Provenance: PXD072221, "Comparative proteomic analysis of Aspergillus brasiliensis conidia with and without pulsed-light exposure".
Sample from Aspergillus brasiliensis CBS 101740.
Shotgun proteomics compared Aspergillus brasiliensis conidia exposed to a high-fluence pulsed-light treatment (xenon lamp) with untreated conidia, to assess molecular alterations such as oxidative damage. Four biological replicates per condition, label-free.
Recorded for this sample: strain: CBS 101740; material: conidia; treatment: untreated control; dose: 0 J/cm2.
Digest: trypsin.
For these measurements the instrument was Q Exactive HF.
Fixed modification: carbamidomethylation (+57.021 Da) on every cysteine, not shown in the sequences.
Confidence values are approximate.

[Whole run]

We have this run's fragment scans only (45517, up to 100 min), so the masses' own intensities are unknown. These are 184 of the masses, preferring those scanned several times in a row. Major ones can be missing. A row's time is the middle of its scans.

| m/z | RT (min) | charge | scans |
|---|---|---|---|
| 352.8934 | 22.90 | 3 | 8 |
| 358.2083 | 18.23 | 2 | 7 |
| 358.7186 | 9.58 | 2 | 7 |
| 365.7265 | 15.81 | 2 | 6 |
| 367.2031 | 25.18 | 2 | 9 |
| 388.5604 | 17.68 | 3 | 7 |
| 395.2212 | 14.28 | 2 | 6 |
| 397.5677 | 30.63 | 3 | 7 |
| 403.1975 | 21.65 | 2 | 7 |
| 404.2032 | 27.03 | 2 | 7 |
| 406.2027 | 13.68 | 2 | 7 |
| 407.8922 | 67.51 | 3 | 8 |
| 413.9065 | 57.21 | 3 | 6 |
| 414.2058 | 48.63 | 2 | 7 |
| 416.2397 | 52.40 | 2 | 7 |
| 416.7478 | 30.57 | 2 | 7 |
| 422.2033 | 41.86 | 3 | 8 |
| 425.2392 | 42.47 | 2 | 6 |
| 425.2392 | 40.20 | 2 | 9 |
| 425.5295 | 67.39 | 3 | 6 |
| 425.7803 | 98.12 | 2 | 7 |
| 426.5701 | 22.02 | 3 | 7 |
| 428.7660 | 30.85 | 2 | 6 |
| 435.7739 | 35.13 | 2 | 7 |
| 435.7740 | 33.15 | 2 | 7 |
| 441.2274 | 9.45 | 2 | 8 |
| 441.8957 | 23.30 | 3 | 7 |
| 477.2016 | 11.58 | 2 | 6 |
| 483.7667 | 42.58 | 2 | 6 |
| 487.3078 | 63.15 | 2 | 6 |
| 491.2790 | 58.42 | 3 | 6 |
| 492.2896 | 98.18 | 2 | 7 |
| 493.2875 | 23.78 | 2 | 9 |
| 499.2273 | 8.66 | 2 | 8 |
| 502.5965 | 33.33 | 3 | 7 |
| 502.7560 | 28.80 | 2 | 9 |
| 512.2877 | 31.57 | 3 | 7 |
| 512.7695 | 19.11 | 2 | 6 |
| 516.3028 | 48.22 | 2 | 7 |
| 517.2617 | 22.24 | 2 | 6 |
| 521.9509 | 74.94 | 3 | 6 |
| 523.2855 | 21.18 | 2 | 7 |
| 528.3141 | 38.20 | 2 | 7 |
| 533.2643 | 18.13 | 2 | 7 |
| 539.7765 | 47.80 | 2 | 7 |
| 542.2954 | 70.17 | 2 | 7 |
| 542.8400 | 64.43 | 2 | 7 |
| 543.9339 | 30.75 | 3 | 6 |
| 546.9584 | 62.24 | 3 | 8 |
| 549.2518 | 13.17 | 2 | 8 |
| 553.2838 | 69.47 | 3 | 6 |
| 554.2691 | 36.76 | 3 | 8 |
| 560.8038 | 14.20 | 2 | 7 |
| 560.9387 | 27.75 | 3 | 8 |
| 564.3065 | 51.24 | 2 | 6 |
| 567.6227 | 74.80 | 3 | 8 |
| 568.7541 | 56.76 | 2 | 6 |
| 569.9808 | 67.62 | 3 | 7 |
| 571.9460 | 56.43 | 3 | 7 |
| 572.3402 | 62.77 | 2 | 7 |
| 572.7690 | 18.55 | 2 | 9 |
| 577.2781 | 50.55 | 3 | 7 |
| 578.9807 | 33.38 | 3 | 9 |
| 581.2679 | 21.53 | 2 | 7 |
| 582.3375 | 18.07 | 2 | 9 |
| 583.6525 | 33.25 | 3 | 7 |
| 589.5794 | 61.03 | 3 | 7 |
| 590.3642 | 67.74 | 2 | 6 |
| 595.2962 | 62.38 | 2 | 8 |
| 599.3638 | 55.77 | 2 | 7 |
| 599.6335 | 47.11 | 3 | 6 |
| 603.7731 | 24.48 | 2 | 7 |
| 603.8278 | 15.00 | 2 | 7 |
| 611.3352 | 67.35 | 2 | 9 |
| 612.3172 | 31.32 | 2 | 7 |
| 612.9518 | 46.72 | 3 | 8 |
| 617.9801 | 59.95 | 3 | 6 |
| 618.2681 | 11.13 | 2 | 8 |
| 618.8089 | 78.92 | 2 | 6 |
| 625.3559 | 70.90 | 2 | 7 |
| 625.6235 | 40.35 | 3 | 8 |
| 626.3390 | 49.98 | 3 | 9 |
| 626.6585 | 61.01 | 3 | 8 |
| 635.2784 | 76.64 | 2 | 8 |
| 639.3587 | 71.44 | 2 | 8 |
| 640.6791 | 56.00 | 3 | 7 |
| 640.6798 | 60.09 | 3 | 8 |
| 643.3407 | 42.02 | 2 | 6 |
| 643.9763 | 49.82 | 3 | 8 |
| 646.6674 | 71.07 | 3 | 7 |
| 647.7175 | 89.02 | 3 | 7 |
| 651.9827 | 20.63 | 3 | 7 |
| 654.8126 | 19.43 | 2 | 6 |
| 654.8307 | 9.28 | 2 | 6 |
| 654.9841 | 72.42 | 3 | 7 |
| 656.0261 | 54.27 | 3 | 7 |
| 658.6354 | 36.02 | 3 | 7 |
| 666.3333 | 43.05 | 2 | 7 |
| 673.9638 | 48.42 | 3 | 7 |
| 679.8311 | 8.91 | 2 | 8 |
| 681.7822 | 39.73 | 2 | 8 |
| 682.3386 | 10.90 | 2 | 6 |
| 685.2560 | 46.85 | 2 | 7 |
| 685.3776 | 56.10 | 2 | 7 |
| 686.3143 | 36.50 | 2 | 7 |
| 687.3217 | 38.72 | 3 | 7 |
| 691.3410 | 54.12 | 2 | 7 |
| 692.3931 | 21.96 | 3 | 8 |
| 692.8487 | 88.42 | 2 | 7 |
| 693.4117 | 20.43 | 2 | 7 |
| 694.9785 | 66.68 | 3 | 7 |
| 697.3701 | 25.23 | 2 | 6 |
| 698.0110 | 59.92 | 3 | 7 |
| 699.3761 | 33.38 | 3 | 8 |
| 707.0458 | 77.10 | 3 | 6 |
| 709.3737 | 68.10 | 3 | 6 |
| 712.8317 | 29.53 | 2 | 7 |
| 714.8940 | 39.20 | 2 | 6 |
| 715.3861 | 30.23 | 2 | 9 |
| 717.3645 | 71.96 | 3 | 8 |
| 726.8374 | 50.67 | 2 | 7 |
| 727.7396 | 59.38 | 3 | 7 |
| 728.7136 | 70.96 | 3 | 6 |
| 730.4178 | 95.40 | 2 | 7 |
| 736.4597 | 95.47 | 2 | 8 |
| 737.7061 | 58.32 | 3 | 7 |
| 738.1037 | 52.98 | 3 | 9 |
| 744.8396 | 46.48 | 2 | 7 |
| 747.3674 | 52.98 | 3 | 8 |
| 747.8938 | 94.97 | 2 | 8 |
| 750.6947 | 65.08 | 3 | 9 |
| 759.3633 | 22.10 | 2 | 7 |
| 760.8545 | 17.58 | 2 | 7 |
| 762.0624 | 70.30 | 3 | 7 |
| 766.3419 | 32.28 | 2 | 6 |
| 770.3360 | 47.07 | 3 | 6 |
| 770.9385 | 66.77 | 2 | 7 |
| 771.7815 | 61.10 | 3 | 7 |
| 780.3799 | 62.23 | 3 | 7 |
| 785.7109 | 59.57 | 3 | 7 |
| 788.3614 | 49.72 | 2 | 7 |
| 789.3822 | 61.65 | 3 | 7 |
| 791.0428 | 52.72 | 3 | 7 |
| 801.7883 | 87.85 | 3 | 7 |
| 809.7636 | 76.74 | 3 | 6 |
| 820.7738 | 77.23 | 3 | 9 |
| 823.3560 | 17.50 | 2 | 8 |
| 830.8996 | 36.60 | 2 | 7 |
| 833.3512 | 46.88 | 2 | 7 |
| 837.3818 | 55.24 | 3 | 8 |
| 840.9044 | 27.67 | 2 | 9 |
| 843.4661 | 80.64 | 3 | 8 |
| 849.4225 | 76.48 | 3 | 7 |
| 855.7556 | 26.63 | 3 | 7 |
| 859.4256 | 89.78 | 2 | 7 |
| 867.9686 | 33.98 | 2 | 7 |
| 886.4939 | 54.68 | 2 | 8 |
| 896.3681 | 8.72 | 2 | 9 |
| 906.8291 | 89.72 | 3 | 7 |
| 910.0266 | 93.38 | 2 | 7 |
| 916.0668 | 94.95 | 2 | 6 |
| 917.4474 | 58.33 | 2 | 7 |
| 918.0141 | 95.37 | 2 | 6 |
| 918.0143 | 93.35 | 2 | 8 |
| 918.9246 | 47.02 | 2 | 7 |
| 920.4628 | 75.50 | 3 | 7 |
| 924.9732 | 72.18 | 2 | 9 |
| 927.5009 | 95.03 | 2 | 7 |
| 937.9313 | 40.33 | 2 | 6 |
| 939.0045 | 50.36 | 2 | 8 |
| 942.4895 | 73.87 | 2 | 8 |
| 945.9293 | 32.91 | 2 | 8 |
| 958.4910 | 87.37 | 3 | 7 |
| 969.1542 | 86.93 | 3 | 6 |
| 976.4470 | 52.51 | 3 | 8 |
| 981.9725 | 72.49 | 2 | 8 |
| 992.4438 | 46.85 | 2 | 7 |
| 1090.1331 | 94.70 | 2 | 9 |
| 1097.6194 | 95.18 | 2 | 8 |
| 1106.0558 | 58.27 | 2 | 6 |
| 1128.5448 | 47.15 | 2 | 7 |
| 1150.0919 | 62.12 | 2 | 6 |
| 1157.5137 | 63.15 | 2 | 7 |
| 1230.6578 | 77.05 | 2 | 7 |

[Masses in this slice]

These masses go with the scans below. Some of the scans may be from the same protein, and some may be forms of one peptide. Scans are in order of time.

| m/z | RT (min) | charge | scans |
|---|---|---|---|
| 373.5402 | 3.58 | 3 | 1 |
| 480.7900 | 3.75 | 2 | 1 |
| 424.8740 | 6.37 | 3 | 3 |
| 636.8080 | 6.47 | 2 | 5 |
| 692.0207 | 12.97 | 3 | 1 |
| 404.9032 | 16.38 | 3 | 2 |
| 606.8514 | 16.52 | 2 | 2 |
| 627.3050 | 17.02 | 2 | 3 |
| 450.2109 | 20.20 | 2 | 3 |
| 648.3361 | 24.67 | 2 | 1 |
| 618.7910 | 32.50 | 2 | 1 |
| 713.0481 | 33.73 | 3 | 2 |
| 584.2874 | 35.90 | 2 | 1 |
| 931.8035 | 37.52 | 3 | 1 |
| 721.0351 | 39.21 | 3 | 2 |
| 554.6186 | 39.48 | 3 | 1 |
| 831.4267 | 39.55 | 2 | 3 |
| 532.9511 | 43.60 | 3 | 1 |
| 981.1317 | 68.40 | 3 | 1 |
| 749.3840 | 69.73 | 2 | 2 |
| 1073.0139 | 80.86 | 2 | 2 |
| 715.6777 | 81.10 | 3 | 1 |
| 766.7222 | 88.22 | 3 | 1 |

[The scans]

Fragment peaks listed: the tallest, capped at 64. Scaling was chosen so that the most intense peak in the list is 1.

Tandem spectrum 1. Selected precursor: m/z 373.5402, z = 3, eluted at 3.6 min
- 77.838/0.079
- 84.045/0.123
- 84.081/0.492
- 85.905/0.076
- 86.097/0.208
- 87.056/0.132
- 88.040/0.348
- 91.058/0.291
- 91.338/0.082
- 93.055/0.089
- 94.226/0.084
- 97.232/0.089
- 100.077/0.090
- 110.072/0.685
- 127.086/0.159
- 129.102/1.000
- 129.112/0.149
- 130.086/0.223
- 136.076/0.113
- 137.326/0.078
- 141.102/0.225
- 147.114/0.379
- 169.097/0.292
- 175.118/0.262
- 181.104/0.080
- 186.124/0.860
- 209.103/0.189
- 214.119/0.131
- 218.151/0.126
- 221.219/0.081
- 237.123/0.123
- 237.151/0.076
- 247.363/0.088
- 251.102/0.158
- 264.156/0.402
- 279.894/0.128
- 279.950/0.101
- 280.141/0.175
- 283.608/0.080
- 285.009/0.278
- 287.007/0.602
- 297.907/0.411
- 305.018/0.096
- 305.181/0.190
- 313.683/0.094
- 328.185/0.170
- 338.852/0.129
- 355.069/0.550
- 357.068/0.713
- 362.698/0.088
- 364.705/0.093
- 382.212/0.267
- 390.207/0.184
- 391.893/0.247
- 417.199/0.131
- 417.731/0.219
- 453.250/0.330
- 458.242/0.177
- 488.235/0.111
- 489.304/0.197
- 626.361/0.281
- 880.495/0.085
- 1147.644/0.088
Likeliest peptide: NVAAHHAISAK
Match probability: 99%
Could also be: -
Annotated peaks: y1-H2O = 129.10; a2 = 186.12; H immonium = 110.07; K-NH3 immonium = 84.08; y1 = 147.11; y9++ = 453.25; y6 = 626.36; y7++ = 382.21; y1-NH3 = 130.09; y8++ = 417.73; L/I immonium = 86.10; y5 = 489.30; y3 = 305.18; int. AAH = 280.14; a1 = 87.06; b2 = 214.12; int. AAHH = 417.20; y2 = 218.15; y6++ = 313.68

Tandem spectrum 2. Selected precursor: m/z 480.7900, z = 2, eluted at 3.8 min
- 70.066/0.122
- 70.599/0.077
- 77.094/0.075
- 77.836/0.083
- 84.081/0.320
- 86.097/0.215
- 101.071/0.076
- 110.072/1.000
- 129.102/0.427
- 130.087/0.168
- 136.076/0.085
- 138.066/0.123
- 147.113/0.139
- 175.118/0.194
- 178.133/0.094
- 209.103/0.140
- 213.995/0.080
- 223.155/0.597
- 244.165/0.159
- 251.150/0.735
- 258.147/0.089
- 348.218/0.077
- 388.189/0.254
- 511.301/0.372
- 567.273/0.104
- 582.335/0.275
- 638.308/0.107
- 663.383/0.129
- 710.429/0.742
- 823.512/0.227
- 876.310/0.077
Likeliest peptide: HLKAPPAAR
Match probability: 95%
Could also be: -
Annotated peaks: H immonium = 110.07; y7 = 710.43; b2 = 251.15; a2 = 223.16; y5 = 511.30; K-NH3 immonium = 84.08; y6 = 582.34; y8 = 823.51; L/I immonium = 86.10; y1 = 175.12; P immonium = 70.07

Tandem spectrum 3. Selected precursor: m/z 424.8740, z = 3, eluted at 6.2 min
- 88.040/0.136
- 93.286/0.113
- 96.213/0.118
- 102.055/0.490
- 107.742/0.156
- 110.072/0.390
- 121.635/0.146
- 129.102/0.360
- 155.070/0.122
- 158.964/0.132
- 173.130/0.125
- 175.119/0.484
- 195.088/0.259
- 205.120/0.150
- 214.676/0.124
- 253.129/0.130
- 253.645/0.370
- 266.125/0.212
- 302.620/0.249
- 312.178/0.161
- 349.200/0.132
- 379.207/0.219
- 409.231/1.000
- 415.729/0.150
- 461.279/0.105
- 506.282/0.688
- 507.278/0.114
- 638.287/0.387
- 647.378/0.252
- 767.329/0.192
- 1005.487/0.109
Likeliest peptide: HGALSGDEPPHR
Match probability: 99%
Could also be: -
Annotated peaks: y3 = 409.23; y4 = 506.28; E immonium = 102.06; y1 = 175.12; H immonium = 110.07; b7 = 638.29; y4++ = 253.65; b2 = 195.09; b4 = 379.21; b3 = 266.13; b8 = 767.33; y2 = 312.18; y3++ = 205.12; D immonium = 88.04; b6-H2O++ = 253.13

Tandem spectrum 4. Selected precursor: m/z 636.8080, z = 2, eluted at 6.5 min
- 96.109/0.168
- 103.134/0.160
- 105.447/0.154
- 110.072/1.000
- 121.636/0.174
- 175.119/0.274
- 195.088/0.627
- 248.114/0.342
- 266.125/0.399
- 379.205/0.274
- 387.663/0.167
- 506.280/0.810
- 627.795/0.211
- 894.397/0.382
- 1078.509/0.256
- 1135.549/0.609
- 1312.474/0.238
The same neutral mass as scan 3, at another charge and at about the same time. Shared peaks include scan 3's b2, b3, b4, y1 and y4.
Likeliest peptide: HGALSGDEPPHR
Match probability: 99%
Could also be: -
Annotated peaks: H immonium = 110.07; y4 = 506.28; b2 = 195.09; y11 = 1135.55; b3 = 266.13; y8 = 894.40; b3-H2O = 248.11; b4 = 379.21; y1 = 175.12; y10 = 1078.51; precursor-H2O++ = 627.80

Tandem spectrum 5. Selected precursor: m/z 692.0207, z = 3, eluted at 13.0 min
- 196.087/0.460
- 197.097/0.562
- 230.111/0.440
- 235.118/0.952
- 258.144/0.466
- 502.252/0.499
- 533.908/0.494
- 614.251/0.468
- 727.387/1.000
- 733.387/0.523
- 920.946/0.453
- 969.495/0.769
Likeliest peptide: HPVELAEEEANKPKPEEK
Match probability: 60%
Could also be: another sequence or form (confidence 40%)
Annotated peaks: y6 = 727.39; b2 = 235.12; y4 = 502.25; y2-H2O = 258.14

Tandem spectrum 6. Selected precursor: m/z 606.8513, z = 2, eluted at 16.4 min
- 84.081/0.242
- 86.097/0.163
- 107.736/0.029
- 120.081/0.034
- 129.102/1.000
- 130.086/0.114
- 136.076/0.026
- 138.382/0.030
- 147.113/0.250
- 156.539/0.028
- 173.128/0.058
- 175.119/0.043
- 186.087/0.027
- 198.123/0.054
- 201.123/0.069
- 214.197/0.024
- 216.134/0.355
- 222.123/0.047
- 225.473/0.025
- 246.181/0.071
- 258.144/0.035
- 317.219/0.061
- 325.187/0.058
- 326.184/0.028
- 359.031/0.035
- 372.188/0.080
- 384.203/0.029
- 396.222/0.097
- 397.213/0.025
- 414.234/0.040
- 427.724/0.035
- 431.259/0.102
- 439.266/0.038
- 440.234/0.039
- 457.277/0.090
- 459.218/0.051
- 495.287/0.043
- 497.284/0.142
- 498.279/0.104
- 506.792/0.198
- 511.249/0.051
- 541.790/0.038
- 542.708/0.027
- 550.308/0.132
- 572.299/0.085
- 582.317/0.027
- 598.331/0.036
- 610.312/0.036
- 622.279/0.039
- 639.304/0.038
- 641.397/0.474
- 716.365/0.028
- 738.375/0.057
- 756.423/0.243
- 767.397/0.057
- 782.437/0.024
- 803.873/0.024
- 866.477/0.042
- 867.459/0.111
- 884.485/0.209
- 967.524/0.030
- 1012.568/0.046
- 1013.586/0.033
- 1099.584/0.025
Likeliest peptide: LSKQDPINAVK
Match probability: 99%
Could also be: -
Annotated peaks: y1-H2O = 129.10; y6 = 641.40; int. SK = 216.13; y1 = 147.11; y7 = 756.42; K-NH3 immonium = 84.08; y8 = 884.49; y9++ = 506.79; L/I immonium = 86.10; y10++ = 550.31; y1-NH3 = 130.09; y8-NH3 = 867.46; y9-NH3++ = 498.28; y4 = 431.26; int. PINA = 396.22; b4 = 457.28; b5 = 572.30; int. KQD = 372.19; y2 = 246.18; b2 = 201.12; y3 = 317.22; a2 = 173.13; int. PIN = 325.19; int. SK-H2O = 198.12; int. SKQD = 459.22; y9 = 1012.57; y8-H2O = 866.48; y4-NH3 = 414.23; b8-NH3++ = 440.23; b4-H2O = 439.27; y10-NH3++ = 541.79; precursor-NH3++ = 598.33; b9 = 967.52; int. NA = 186.09; b7 = 782.44

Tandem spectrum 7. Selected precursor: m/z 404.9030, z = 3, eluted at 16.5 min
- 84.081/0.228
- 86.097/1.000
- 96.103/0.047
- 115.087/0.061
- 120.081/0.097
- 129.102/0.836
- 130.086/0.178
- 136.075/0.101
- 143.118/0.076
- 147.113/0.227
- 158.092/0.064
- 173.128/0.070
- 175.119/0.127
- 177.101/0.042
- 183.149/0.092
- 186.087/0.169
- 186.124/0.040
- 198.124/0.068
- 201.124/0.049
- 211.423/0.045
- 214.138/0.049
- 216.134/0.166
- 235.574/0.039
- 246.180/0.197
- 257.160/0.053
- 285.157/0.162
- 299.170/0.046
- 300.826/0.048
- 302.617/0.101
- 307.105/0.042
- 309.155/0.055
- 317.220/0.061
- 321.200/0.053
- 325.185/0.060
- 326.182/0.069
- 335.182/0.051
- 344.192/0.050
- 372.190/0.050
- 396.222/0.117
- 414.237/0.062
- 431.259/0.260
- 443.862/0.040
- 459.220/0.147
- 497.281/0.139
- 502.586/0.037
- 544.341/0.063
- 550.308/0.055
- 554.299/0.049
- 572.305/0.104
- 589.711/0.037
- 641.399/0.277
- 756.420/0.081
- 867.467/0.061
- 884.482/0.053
Same neutral mass as scan 6, in a different charge state and at about the same time. The peaks in common include that scan's y1, y2, y3, y4, y6, y7, y8 and y10++.
Likeliest peptide: LSKQDPINAVK
Match probability: 99%
Could also be: -
Annotated peaks: L/I immonium = 86.10; y1-H2O = 129.10; y6 = 641.40; y4 = 431.26; K-NH3 immonium = 84.08; y1 = 147.11; y2 = 246.18; y1-NH3 = 130.09; int. NA = 186.09; y4++ = 216.13; int. NAV = 285.16; int. SKQD = 459.22; int. PINA = 396.22; b5 = 572.31; y7 = 756.42; a2 = 173.13; b6-H2O++ = 326.18; int. NA-CO = 158.09; y5 = 544.34; y4-NH3 = 414.24; y3 = 317.22; y8-NH3 = 867.47; int. PIN = 325.19; y10++ = 550.31; int. KQ = 257.16; y8 = 884.48; y6++ = 321.20; b6++ = 335.18; int. SKQ = 344.19; int. KQD = 372.19; b5-H2O = 554.30; b2 = 201.12; int. INA = 299.17

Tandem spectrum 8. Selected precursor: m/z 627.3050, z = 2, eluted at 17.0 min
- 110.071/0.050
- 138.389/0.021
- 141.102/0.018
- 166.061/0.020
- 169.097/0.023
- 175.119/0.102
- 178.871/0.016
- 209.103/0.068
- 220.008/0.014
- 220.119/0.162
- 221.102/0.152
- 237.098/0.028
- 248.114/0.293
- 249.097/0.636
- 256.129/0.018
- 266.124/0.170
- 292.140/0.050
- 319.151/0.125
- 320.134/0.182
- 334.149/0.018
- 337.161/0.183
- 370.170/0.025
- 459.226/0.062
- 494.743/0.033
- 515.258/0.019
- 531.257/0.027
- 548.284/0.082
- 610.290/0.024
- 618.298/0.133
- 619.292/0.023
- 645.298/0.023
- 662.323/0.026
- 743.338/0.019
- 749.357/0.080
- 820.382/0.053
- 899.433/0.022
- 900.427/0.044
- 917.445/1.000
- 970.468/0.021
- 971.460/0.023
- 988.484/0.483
Likeliest peptide: QHAPASNPFER
Match probability: 99%
Could also be: -
Annotated peaks: y8 = 917.45; b2-NH3 = 249.10; y9 = 988.48; b2-H2O = 248.11; b3 = 337.16; b3-NH3 = 320.13; b2 = 266.12; precursor-H2O++ = 618.30; b3-H2O = 319.15; y1 = 175.12; y4 = 548.28; y6 = 749.36; int. HA = 209.10; y8++ = 459.23; H immonium = 110.07; y8-NH3 = 900.43; y9++ = 494.74; y4-NH3 = 531.26; y5 = 662.32; int. PASN = 370.17; y9-NH3 = 971.46; int. AP = 169.10; y5-NH3 = 645.30; y8-H2O = 899.43; y9-H2O = 970.47; int. PAS = 256.13; int. AP-CO = 141.10

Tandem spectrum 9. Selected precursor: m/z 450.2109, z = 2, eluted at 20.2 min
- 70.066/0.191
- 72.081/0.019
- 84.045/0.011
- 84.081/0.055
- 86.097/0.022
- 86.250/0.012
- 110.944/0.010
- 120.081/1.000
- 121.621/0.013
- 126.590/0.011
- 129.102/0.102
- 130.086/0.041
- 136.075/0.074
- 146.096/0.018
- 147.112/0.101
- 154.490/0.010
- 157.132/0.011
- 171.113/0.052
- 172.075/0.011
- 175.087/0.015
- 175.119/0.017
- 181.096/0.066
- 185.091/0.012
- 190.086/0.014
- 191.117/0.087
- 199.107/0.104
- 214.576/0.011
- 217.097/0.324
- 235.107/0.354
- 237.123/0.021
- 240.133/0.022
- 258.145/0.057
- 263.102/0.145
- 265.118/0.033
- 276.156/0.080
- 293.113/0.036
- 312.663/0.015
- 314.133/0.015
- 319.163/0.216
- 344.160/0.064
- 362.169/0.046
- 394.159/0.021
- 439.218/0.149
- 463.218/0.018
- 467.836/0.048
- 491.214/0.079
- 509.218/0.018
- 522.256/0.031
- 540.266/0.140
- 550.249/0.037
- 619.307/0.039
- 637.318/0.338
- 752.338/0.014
Likeliest peptide: FDPTYEK
Match probability: 99%
Could also be: -
Annotated peaks: F immonium = 120.08; a2 = 235.11; y5 = 637.32; y5++ = 319.16; P immonium = 70.07; y3 = 439.22; b2 = 263.10; y4 = 540.27; int. PT = 199.11; y1-H2O = 129.10; y1 = 147.11; y2 = 276.16; int. PTYE = 491.21; Y immonium = 136.08; int. PT-H2O = 181.10; int. PTY-H2O = 344.16; y2-H2O = 258.15; K-NH3 immonium = 84.08; int. PT-CO = 171.11; int. PTY = 362.17; y1-NH3 = 130.09; y5-H2O = 619.31; int. YE = 293.11; int. TY = 265.12; y4-H2O = 522.26; int. TY-CO = 237.12; int. TYE = 394.16; int. DPT = 314.13; y6 = 752.34; E-H2O immonium = 84.05

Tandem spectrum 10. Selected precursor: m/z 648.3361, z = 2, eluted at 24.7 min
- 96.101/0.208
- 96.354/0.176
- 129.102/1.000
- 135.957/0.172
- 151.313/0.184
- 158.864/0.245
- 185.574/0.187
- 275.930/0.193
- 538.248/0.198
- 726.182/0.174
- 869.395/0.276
Likeliest peptide: KIANPAYFEDK
Match probability: 60%
Could also be: another sequence or form (confidence 40%)
Annotated peaks: y1-H2O = 129.10; y7 = 869.40; y4 = 538.25

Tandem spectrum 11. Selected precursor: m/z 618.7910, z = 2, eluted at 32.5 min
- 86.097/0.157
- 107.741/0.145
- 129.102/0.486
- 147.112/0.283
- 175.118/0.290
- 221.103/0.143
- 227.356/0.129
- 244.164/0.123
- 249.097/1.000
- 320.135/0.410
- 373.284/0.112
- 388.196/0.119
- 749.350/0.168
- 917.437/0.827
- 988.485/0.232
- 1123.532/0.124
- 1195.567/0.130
Compared with scan 8, this peptide measures about 17.03 Da lighter. Shared peaks include that scan's y1, y6, y8 and y9. Moved by the same mass: scan 8's b2 to 249.10, b3 to 320.14.
Likeliest peptide: [-17.0265]-QHAPASNPFER
Match probability: 90%
Could also be: -
Annotated peaks: b2 = 249.10; y8 = 917.44; b3 = 320.14; y1 = 175.12; y9 = 988.49; y6 = 749.35; a2 = 221.10

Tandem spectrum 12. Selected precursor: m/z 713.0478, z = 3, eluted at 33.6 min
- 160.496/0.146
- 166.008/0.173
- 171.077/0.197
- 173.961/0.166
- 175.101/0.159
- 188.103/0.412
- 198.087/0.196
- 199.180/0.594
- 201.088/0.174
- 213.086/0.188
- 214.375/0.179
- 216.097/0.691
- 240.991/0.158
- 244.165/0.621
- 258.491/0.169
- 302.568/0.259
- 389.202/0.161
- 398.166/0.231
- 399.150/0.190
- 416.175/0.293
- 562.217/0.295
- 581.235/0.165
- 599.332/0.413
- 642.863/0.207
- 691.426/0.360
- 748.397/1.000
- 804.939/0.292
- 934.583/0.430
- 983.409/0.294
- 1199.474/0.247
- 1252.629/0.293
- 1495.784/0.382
Likeliest peptide: NTEAIIPDAYDPSKKHLPK
Match probability: 90%
Could also be: -
Annotated peaks: y13++ = 748.40; b2 = 216.10; y2 = 244.17; y8 = 934.58; a2 = 188.10; y13 = 1495.78; int. PSKKHL = 691.43; int. PDAYD = 562.22; b4 = 416.18; y14++ = 804.94; b4-H2O = 398.17; b2-H2O = 198.09; b4-NH3 = 399.15; int. PD = 213.09; int. EA = 201.09

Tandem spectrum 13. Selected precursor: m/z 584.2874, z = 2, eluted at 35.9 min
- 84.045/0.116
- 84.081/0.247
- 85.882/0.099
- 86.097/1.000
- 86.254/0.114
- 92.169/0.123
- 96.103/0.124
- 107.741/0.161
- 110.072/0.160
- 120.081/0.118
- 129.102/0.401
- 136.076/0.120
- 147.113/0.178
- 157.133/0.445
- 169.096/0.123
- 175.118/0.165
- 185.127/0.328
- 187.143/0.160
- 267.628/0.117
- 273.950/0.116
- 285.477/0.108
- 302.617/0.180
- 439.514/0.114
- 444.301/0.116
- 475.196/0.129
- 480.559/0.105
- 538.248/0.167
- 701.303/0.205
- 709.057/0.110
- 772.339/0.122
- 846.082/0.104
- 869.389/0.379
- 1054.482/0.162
Likeliest peptide: IANPAYFEDK
Match probability: 99%
Could also be: -
Annotated peaks: L/I immonium = 86.10; a2 = 157.13; y1-H2O = 129.10; y7 = 869.39; b2 = 185.13; K-NH3 immonium = 84.08; y5 = 701.30; y1 = 147.11; y4 = 538.25; y9 = 1054.48; int. PA = 169.10; y6 = 772.34; Y immonium = 136.08; F immonium = 120.08; E-H2O immonium = 84.05

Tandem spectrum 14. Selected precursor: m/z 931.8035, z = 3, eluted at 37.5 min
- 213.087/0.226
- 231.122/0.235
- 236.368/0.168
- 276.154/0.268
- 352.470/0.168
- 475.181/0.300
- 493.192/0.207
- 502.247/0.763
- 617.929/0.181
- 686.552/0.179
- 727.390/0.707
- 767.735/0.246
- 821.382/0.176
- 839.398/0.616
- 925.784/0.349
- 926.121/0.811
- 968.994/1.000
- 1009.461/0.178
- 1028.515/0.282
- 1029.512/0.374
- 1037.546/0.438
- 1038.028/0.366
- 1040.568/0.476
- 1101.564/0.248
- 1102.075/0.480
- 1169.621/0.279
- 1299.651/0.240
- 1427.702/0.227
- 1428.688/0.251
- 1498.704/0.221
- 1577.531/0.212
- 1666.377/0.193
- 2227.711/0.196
Likeliest peptide: ETFDVKHPVELAEEEANKPKPEEK
Match probability: 90%
Could also be: -
Annotated peaks: y17++ = 968.99; precursor-NH3+++ = 926.12; y4 = 502.25; y6 = 727.39; b7-H2O = 839.40; y19++ iso1 = 1102.08; y9 = 1040.57; y18++ = 1037.55; precursor-H2O+++ = 925.78; b4-H2O = 475.18; y18-H2O++ = 1028.52; y10 = 1169.62; y2 = 276.15; y19++ = 1101.56; y12 = 1427.70; b2-H2O = 213.09; b4 = 493.19

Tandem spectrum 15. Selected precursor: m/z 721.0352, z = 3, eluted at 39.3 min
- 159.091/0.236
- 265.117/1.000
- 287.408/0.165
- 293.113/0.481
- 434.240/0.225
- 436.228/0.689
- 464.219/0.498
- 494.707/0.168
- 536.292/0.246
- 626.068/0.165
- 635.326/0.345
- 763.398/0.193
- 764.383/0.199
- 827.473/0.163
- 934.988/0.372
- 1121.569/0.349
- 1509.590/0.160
Likeliest peptide: YESGKGPHAITSGIEVTWTK
Match probability: 90%
Could also be: -
Annotated peaks: a2 = 265.12; b9++ = 464.22; b2 = 293.11; y18++ = 934.99; y10 = 1121.57; W immonium = 159.09; y3 = 434.24; b15++ = 764.38; y6 = 763.40

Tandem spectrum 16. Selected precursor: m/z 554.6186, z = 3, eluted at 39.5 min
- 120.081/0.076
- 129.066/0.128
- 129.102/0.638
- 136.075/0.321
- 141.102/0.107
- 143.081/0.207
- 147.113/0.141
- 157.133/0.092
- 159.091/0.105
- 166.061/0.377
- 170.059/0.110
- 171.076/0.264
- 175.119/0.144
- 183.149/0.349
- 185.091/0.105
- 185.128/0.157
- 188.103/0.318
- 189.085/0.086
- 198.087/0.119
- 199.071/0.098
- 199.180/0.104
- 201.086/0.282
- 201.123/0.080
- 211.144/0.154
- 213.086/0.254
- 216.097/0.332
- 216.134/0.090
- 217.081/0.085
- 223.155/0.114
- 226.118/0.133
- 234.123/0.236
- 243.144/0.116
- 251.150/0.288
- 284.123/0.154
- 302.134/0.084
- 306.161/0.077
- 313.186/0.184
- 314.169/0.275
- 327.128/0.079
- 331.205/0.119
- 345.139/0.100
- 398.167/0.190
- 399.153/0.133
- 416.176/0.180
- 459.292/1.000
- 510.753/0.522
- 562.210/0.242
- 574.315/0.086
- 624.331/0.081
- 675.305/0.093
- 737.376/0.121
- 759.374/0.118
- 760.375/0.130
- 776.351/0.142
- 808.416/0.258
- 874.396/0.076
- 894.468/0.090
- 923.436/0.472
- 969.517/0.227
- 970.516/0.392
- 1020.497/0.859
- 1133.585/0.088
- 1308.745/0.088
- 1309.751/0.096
Against scan 12, this peptide measures about 475.29 Da lighter. Shared peaks include scan 12's b2 and b4. Moved by the same mass, divided by the ion's charge: that scan's y8 to 459.29 (y4 here), y13 to 1020.50 (y9 here), y13++ to 510.75 (y9++ here).
Likeliest peptide: NTEAIIPDAYDPSKK
Match probability: 99%
Could also be: -
Annotated peaks: y4 = 459.29; y9 = 1020.50; y1-H2O = 129.10; y9++ = 510.75; y8 = 923.44; int. IP-CO = 183.15; b2 = 216.10; Y immonium = 136.08; a2 = 188.10; int. EA = 201.09; int. EAI = 314.17; y7 = 808.42; int. PD = 213.09; int. PDAYD = 562.21; b4-H2O = 398.17; int. PSK = 313.19; b4 = 416.18; int. AI = 185.13; int. PDA = 284.12; int. IP = 211.14; y1 = 147.11; b4-NH3 = 399.15; y6 = 737.38; b2-H2O = 198.09; int. PS = 185.09; b3 = 345.14; b2-NH3 = 199.07; int. AI-CO = 157.13; int. SK = 216.13; y10 = 1133.59; y5 = 574.32; int. TEA = 302.13; b6-H2O = 624.33; b3-H2O = 327.13

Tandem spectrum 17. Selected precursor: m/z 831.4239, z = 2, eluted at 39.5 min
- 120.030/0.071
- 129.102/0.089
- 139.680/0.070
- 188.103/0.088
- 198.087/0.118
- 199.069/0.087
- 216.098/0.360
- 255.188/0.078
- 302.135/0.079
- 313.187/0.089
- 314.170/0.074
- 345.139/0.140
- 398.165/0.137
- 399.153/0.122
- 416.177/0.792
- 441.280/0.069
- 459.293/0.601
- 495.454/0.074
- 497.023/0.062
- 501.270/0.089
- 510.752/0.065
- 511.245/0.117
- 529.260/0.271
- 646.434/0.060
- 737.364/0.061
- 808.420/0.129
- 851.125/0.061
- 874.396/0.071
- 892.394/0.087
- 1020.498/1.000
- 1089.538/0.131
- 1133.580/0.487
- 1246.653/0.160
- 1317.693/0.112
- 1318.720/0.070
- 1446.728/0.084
Same neutral mass as scan 16, at another charge and at about the same time. The peaks in common include scan 16's b2, b3, b4, y4, y7, y9, y9++ and y10.
Likeliest peptide: NTEAIIPDAYDPSKK
Match probability: 99%
Could also be: -
Annotated peaks: y9 = 1020.50; b4 = 416.18; y4 = 459.29; y10 = 1133.58; b2 = 216.10; b5 = 529.26; b3 = 345.14; b4-H2O = 398.17; y7 = 808.42; b4-NH3 = 399.15; b2-H2O = 198.09; b5-H2O = 511.25; y12 = 1317.69; int. PSK = 313.19; y1-H2O = 129.10; a2 = 188.10; b2-NH3 = 199.07; int. TEA = 302.14; int. EAI = 314.17; y4-H2O = 441.28; y9++ = 510.75

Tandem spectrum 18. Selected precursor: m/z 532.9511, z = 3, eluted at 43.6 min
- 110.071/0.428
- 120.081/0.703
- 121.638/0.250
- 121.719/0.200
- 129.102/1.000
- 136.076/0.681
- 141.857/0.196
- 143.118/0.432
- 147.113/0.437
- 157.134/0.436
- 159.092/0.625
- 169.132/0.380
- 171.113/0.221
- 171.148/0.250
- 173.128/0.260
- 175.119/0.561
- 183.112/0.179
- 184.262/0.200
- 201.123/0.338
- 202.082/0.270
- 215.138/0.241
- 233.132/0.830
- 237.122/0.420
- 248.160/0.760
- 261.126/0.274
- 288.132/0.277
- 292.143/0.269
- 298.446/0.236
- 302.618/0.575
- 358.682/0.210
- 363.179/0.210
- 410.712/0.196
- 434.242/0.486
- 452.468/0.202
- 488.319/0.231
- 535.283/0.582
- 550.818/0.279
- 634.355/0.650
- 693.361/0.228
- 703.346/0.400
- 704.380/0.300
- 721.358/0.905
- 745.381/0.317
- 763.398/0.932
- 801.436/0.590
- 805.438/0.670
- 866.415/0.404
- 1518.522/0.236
Likeliest peptide: GPHAITSGIEVTWTK
Match probability: 99%
Could also be: -
Annotated peaks: y1-H2O = 129.10; y6 = 763.40; b8 = 721.36; y2 = 248.16; y5 = 634.36; W immonium = 159.09; y4 = 535.28; y3 = 434.24; y1 = 147.11; H immonium = 110.07; b8-H2O = 703.35; y6-H2O = 745.38; b3 = 292.14; b4 = 363.18

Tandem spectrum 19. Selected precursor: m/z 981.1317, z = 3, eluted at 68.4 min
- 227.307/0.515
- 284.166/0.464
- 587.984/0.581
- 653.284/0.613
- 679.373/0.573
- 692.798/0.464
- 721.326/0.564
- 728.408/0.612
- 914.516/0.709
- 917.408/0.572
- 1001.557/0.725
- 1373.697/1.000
Likeliest peptide: KEDSKSEEDWAYVGEWSVEEPTVLK picked at isotope +1
Match probability: 60%
Could also be: another sequence or form (confidence 40%)
Annotated peaks: y12 = 1373.70; y9 = 1001.56; y8 = 914.52; b11++ = 653.28

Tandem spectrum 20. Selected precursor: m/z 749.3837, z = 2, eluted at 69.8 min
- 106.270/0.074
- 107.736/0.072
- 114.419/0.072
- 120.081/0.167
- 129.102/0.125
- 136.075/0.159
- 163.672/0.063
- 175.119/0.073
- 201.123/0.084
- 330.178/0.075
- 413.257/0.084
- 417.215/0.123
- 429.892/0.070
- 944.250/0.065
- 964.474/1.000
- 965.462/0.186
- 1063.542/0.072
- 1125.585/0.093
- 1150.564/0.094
Likeliest peptide: FSLSVPLESYEAR
Match probability: 90%
Could also be: -
Annotated peaks: y8 = 964.47; F immonium = 120.08; Y immonium = 136.08; b4-H2O = 417.22; y10 = 1150.56; int. SL = 201.12; b3-H2O = 330.18; y1 = 175.12; y9 = 1063.54

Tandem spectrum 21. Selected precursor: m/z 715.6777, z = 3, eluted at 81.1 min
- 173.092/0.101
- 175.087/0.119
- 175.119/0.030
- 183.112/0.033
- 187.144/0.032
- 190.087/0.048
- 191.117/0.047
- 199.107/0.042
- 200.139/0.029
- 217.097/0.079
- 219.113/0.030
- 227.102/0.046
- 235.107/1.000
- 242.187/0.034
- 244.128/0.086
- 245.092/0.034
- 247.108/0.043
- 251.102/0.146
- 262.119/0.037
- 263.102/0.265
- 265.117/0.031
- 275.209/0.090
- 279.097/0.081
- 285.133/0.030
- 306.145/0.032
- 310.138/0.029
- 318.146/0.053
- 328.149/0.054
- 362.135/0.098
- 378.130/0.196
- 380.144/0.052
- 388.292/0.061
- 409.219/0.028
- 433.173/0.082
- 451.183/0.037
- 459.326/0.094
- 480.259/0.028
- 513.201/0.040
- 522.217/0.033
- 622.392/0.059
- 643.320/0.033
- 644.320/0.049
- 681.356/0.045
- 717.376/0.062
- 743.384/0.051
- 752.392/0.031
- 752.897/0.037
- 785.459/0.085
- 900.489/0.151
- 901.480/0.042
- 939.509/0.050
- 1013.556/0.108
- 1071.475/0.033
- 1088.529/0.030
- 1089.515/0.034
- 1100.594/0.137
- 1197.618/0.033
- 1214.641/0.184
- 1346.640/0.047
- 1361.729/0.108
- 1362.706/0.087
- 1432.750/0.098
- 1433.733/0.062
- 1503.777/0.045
Likeliest peptide: DFDYTAAFNSLDYYALKK
Match probability: 99%
Could also be: -
Annotated peaks: a2 = 235.11; b2 = 263.10; b3 = 378.13; y10 = 1214.64; y7 = 900.49; int. DY-CO = 251.10; y9 = 1100.59; y8 = 1013.56; y11 = 1361.73; int. TA = 173.09; y12 = 1432.75; int. DYT-H2O = 362.14; y4 = 459.33; y2 = 275.21; int. TAA = 244.13; y6 = 785.46; int. DY = 279.10; y3 = 388.29; y5 = 622.39; int. DYT = 380.14; y13-H2O++ = 743.38; int. AF-CO = 191.12; y13 = 1503.78; y11++ = 681.36; int. YT-H2O = 247.11; int. DYYA = 513.20; int. DYTA = 451.18; int. FN = 262.12; y13++ iso1 = 752.90; b2-H2O = 245.09; int. LK = 242.19; y10-NH3 = 1197.62; int. YT = 265.12; y13++ = 752.39; int. AF = 219.11

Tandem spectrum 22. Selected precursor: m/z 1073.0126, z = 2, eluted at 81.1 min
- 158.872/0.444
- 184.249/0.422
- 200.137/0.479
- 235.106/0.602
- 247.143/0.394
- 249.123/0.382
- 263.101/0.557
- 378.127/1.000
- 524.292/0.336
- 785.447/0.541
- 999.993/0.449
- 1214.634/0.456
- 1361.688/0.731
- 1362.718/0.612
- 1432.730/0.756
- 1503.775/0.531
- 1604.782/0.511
The same neutral mass as scan 21, at another charge and at about the same time. Recurring here: that scan's b2, b3, y6, y10, y12 and y13.
Likeliest peptide: DFDYTAAFNSLDYYALKK
Match probability: 90%
Could also be: -
Annotated peaks: b3 = 378.13; y12 = 1432.73; y11 = 1361.69; a2 = 235.11; b2 = 263.10; y6 = 785.45; y13 = 1503.78; y10 = 1214.63

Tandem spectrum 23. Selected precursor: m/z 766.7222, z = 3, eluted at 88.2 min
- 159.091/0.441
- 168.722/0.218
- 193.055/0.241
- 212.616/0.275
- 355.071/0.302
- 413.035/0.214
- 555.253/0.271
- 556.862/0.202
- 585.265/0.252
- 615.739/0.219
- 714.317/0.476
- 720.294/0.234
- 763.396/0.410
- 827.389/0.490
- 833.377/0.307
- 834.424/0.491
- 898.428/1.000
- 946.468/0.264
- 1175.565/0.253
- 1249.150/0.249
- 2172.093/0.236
Likeliest peptide: ISWADLM[+15.9949]LLAGNVALESM[+15.9949]GFK
Match probability: 90%
Could also be: -
Annotated peaks: y8 = 898.43; y8-CH4SO = 834.42; y7 = 827.39; y6 = 714.32; W immonium = 159.09; y7-CH4SO = 763.40; b7 = 833.38; b5-H2O = 555.25; b8 = 946.47; y5 = 585.27

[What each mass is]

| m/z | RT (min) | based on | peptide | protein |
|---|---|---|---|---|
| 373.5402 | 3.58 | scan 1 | NVAAHHAISAK | Calnexin (A0A1L9USY7) |
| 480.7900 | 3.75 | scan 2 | HLKAPPAAR | Calnexin (A0A1L9USY7) |
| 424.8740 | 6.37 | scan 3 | HGALSGDEPPHR | katG |
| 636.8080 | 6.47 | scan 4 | HGALSGDEPPHR | katG |
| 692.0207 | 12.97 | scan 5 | HPVELAEEEANKPKPEEK (uncertain) | Calnexin (A0A1L9USY7), if the peptide is right |
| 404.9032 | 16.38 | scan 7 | LSKQDPINAVK | Calnexin (A0A1L9USY7) |
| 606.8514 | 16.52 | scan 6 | LSKQDPINAVK | Calnexin (A0A1L9USY7) |
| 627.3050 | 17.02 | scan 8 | QHAPASNPFER | katG |
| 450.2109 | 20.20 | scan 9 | FDPTYEK | katG |
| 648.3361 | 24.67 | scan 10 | KIANPAYFEDK (uncertain) | Calnexin (A0A1L9USY7), if the peptide is right |
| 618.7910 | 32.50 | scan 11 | [-17.0265]-QHAPASNPFER | katG |
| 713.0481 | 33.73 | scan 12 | NTEAIIPDAYDPSKKHLPK | katG |
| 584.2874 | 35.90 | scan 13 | IANPAYFEDK | Calnexin (A0A1L9USY7) |
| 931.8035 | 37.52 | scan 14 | ETFDVKHPVELAEEEANKPKPEEK | Calnexin (A0A1L9USY7) |
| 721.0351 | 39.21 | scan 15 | YESGKGPHAITSGIEVTWTK | katG |
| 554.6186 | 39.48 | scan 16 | NTEAIIPDAYDPSKK | katG |
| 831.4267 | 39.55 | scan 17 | NTEAIIPDAYDPSKK | katG |
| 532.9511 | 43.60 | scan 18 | GPHAITSGIEVTWTK | katG |
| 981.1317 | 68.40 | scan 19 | KEDSKSEEDWAYVGEWSVEEPTVLK picked at isotope +1 (uncertain) | Calnexin (A0A1L9USY7), if the peptide is right |
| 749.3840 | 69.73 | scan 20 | FSLSVPLESYEAR | PhoD-like phosphatase domain-containing protein (A0A1L9UR14) |
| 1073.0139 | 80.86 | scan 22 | DFDYTAAFNSLDYYALKK | katG |
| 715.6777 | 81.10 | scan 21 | DFDYTAAFNSLDYYALKK | katG |
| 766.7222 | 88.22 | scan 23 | ISWADLM[+15.9949]LLAGNVALESM[+15.9949]GFK | katG |

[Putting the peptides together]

- Scans 1, 2, 6, 7, 13 and 14: 5 peptides of Calnexin (ASPBRDRAFT_27695, A0A1L9USY7). These scans cover residues 105-115, 201-209, 381-390, 432-455 and 481-491 of its 564 residues. Scans 5, 10 and 19 may belong here too.
- Scans 3, 4, 8, 9, 11, 12, 15, 16, 17, 18, 21, 22 and 23: 9 peptides of Catalase-peroxidase (katG, A0A1L9UU10). These scans cover residues 39-67, 148-168, 211-222, 317-336, 370-388 and 398-404 of its 763 residues.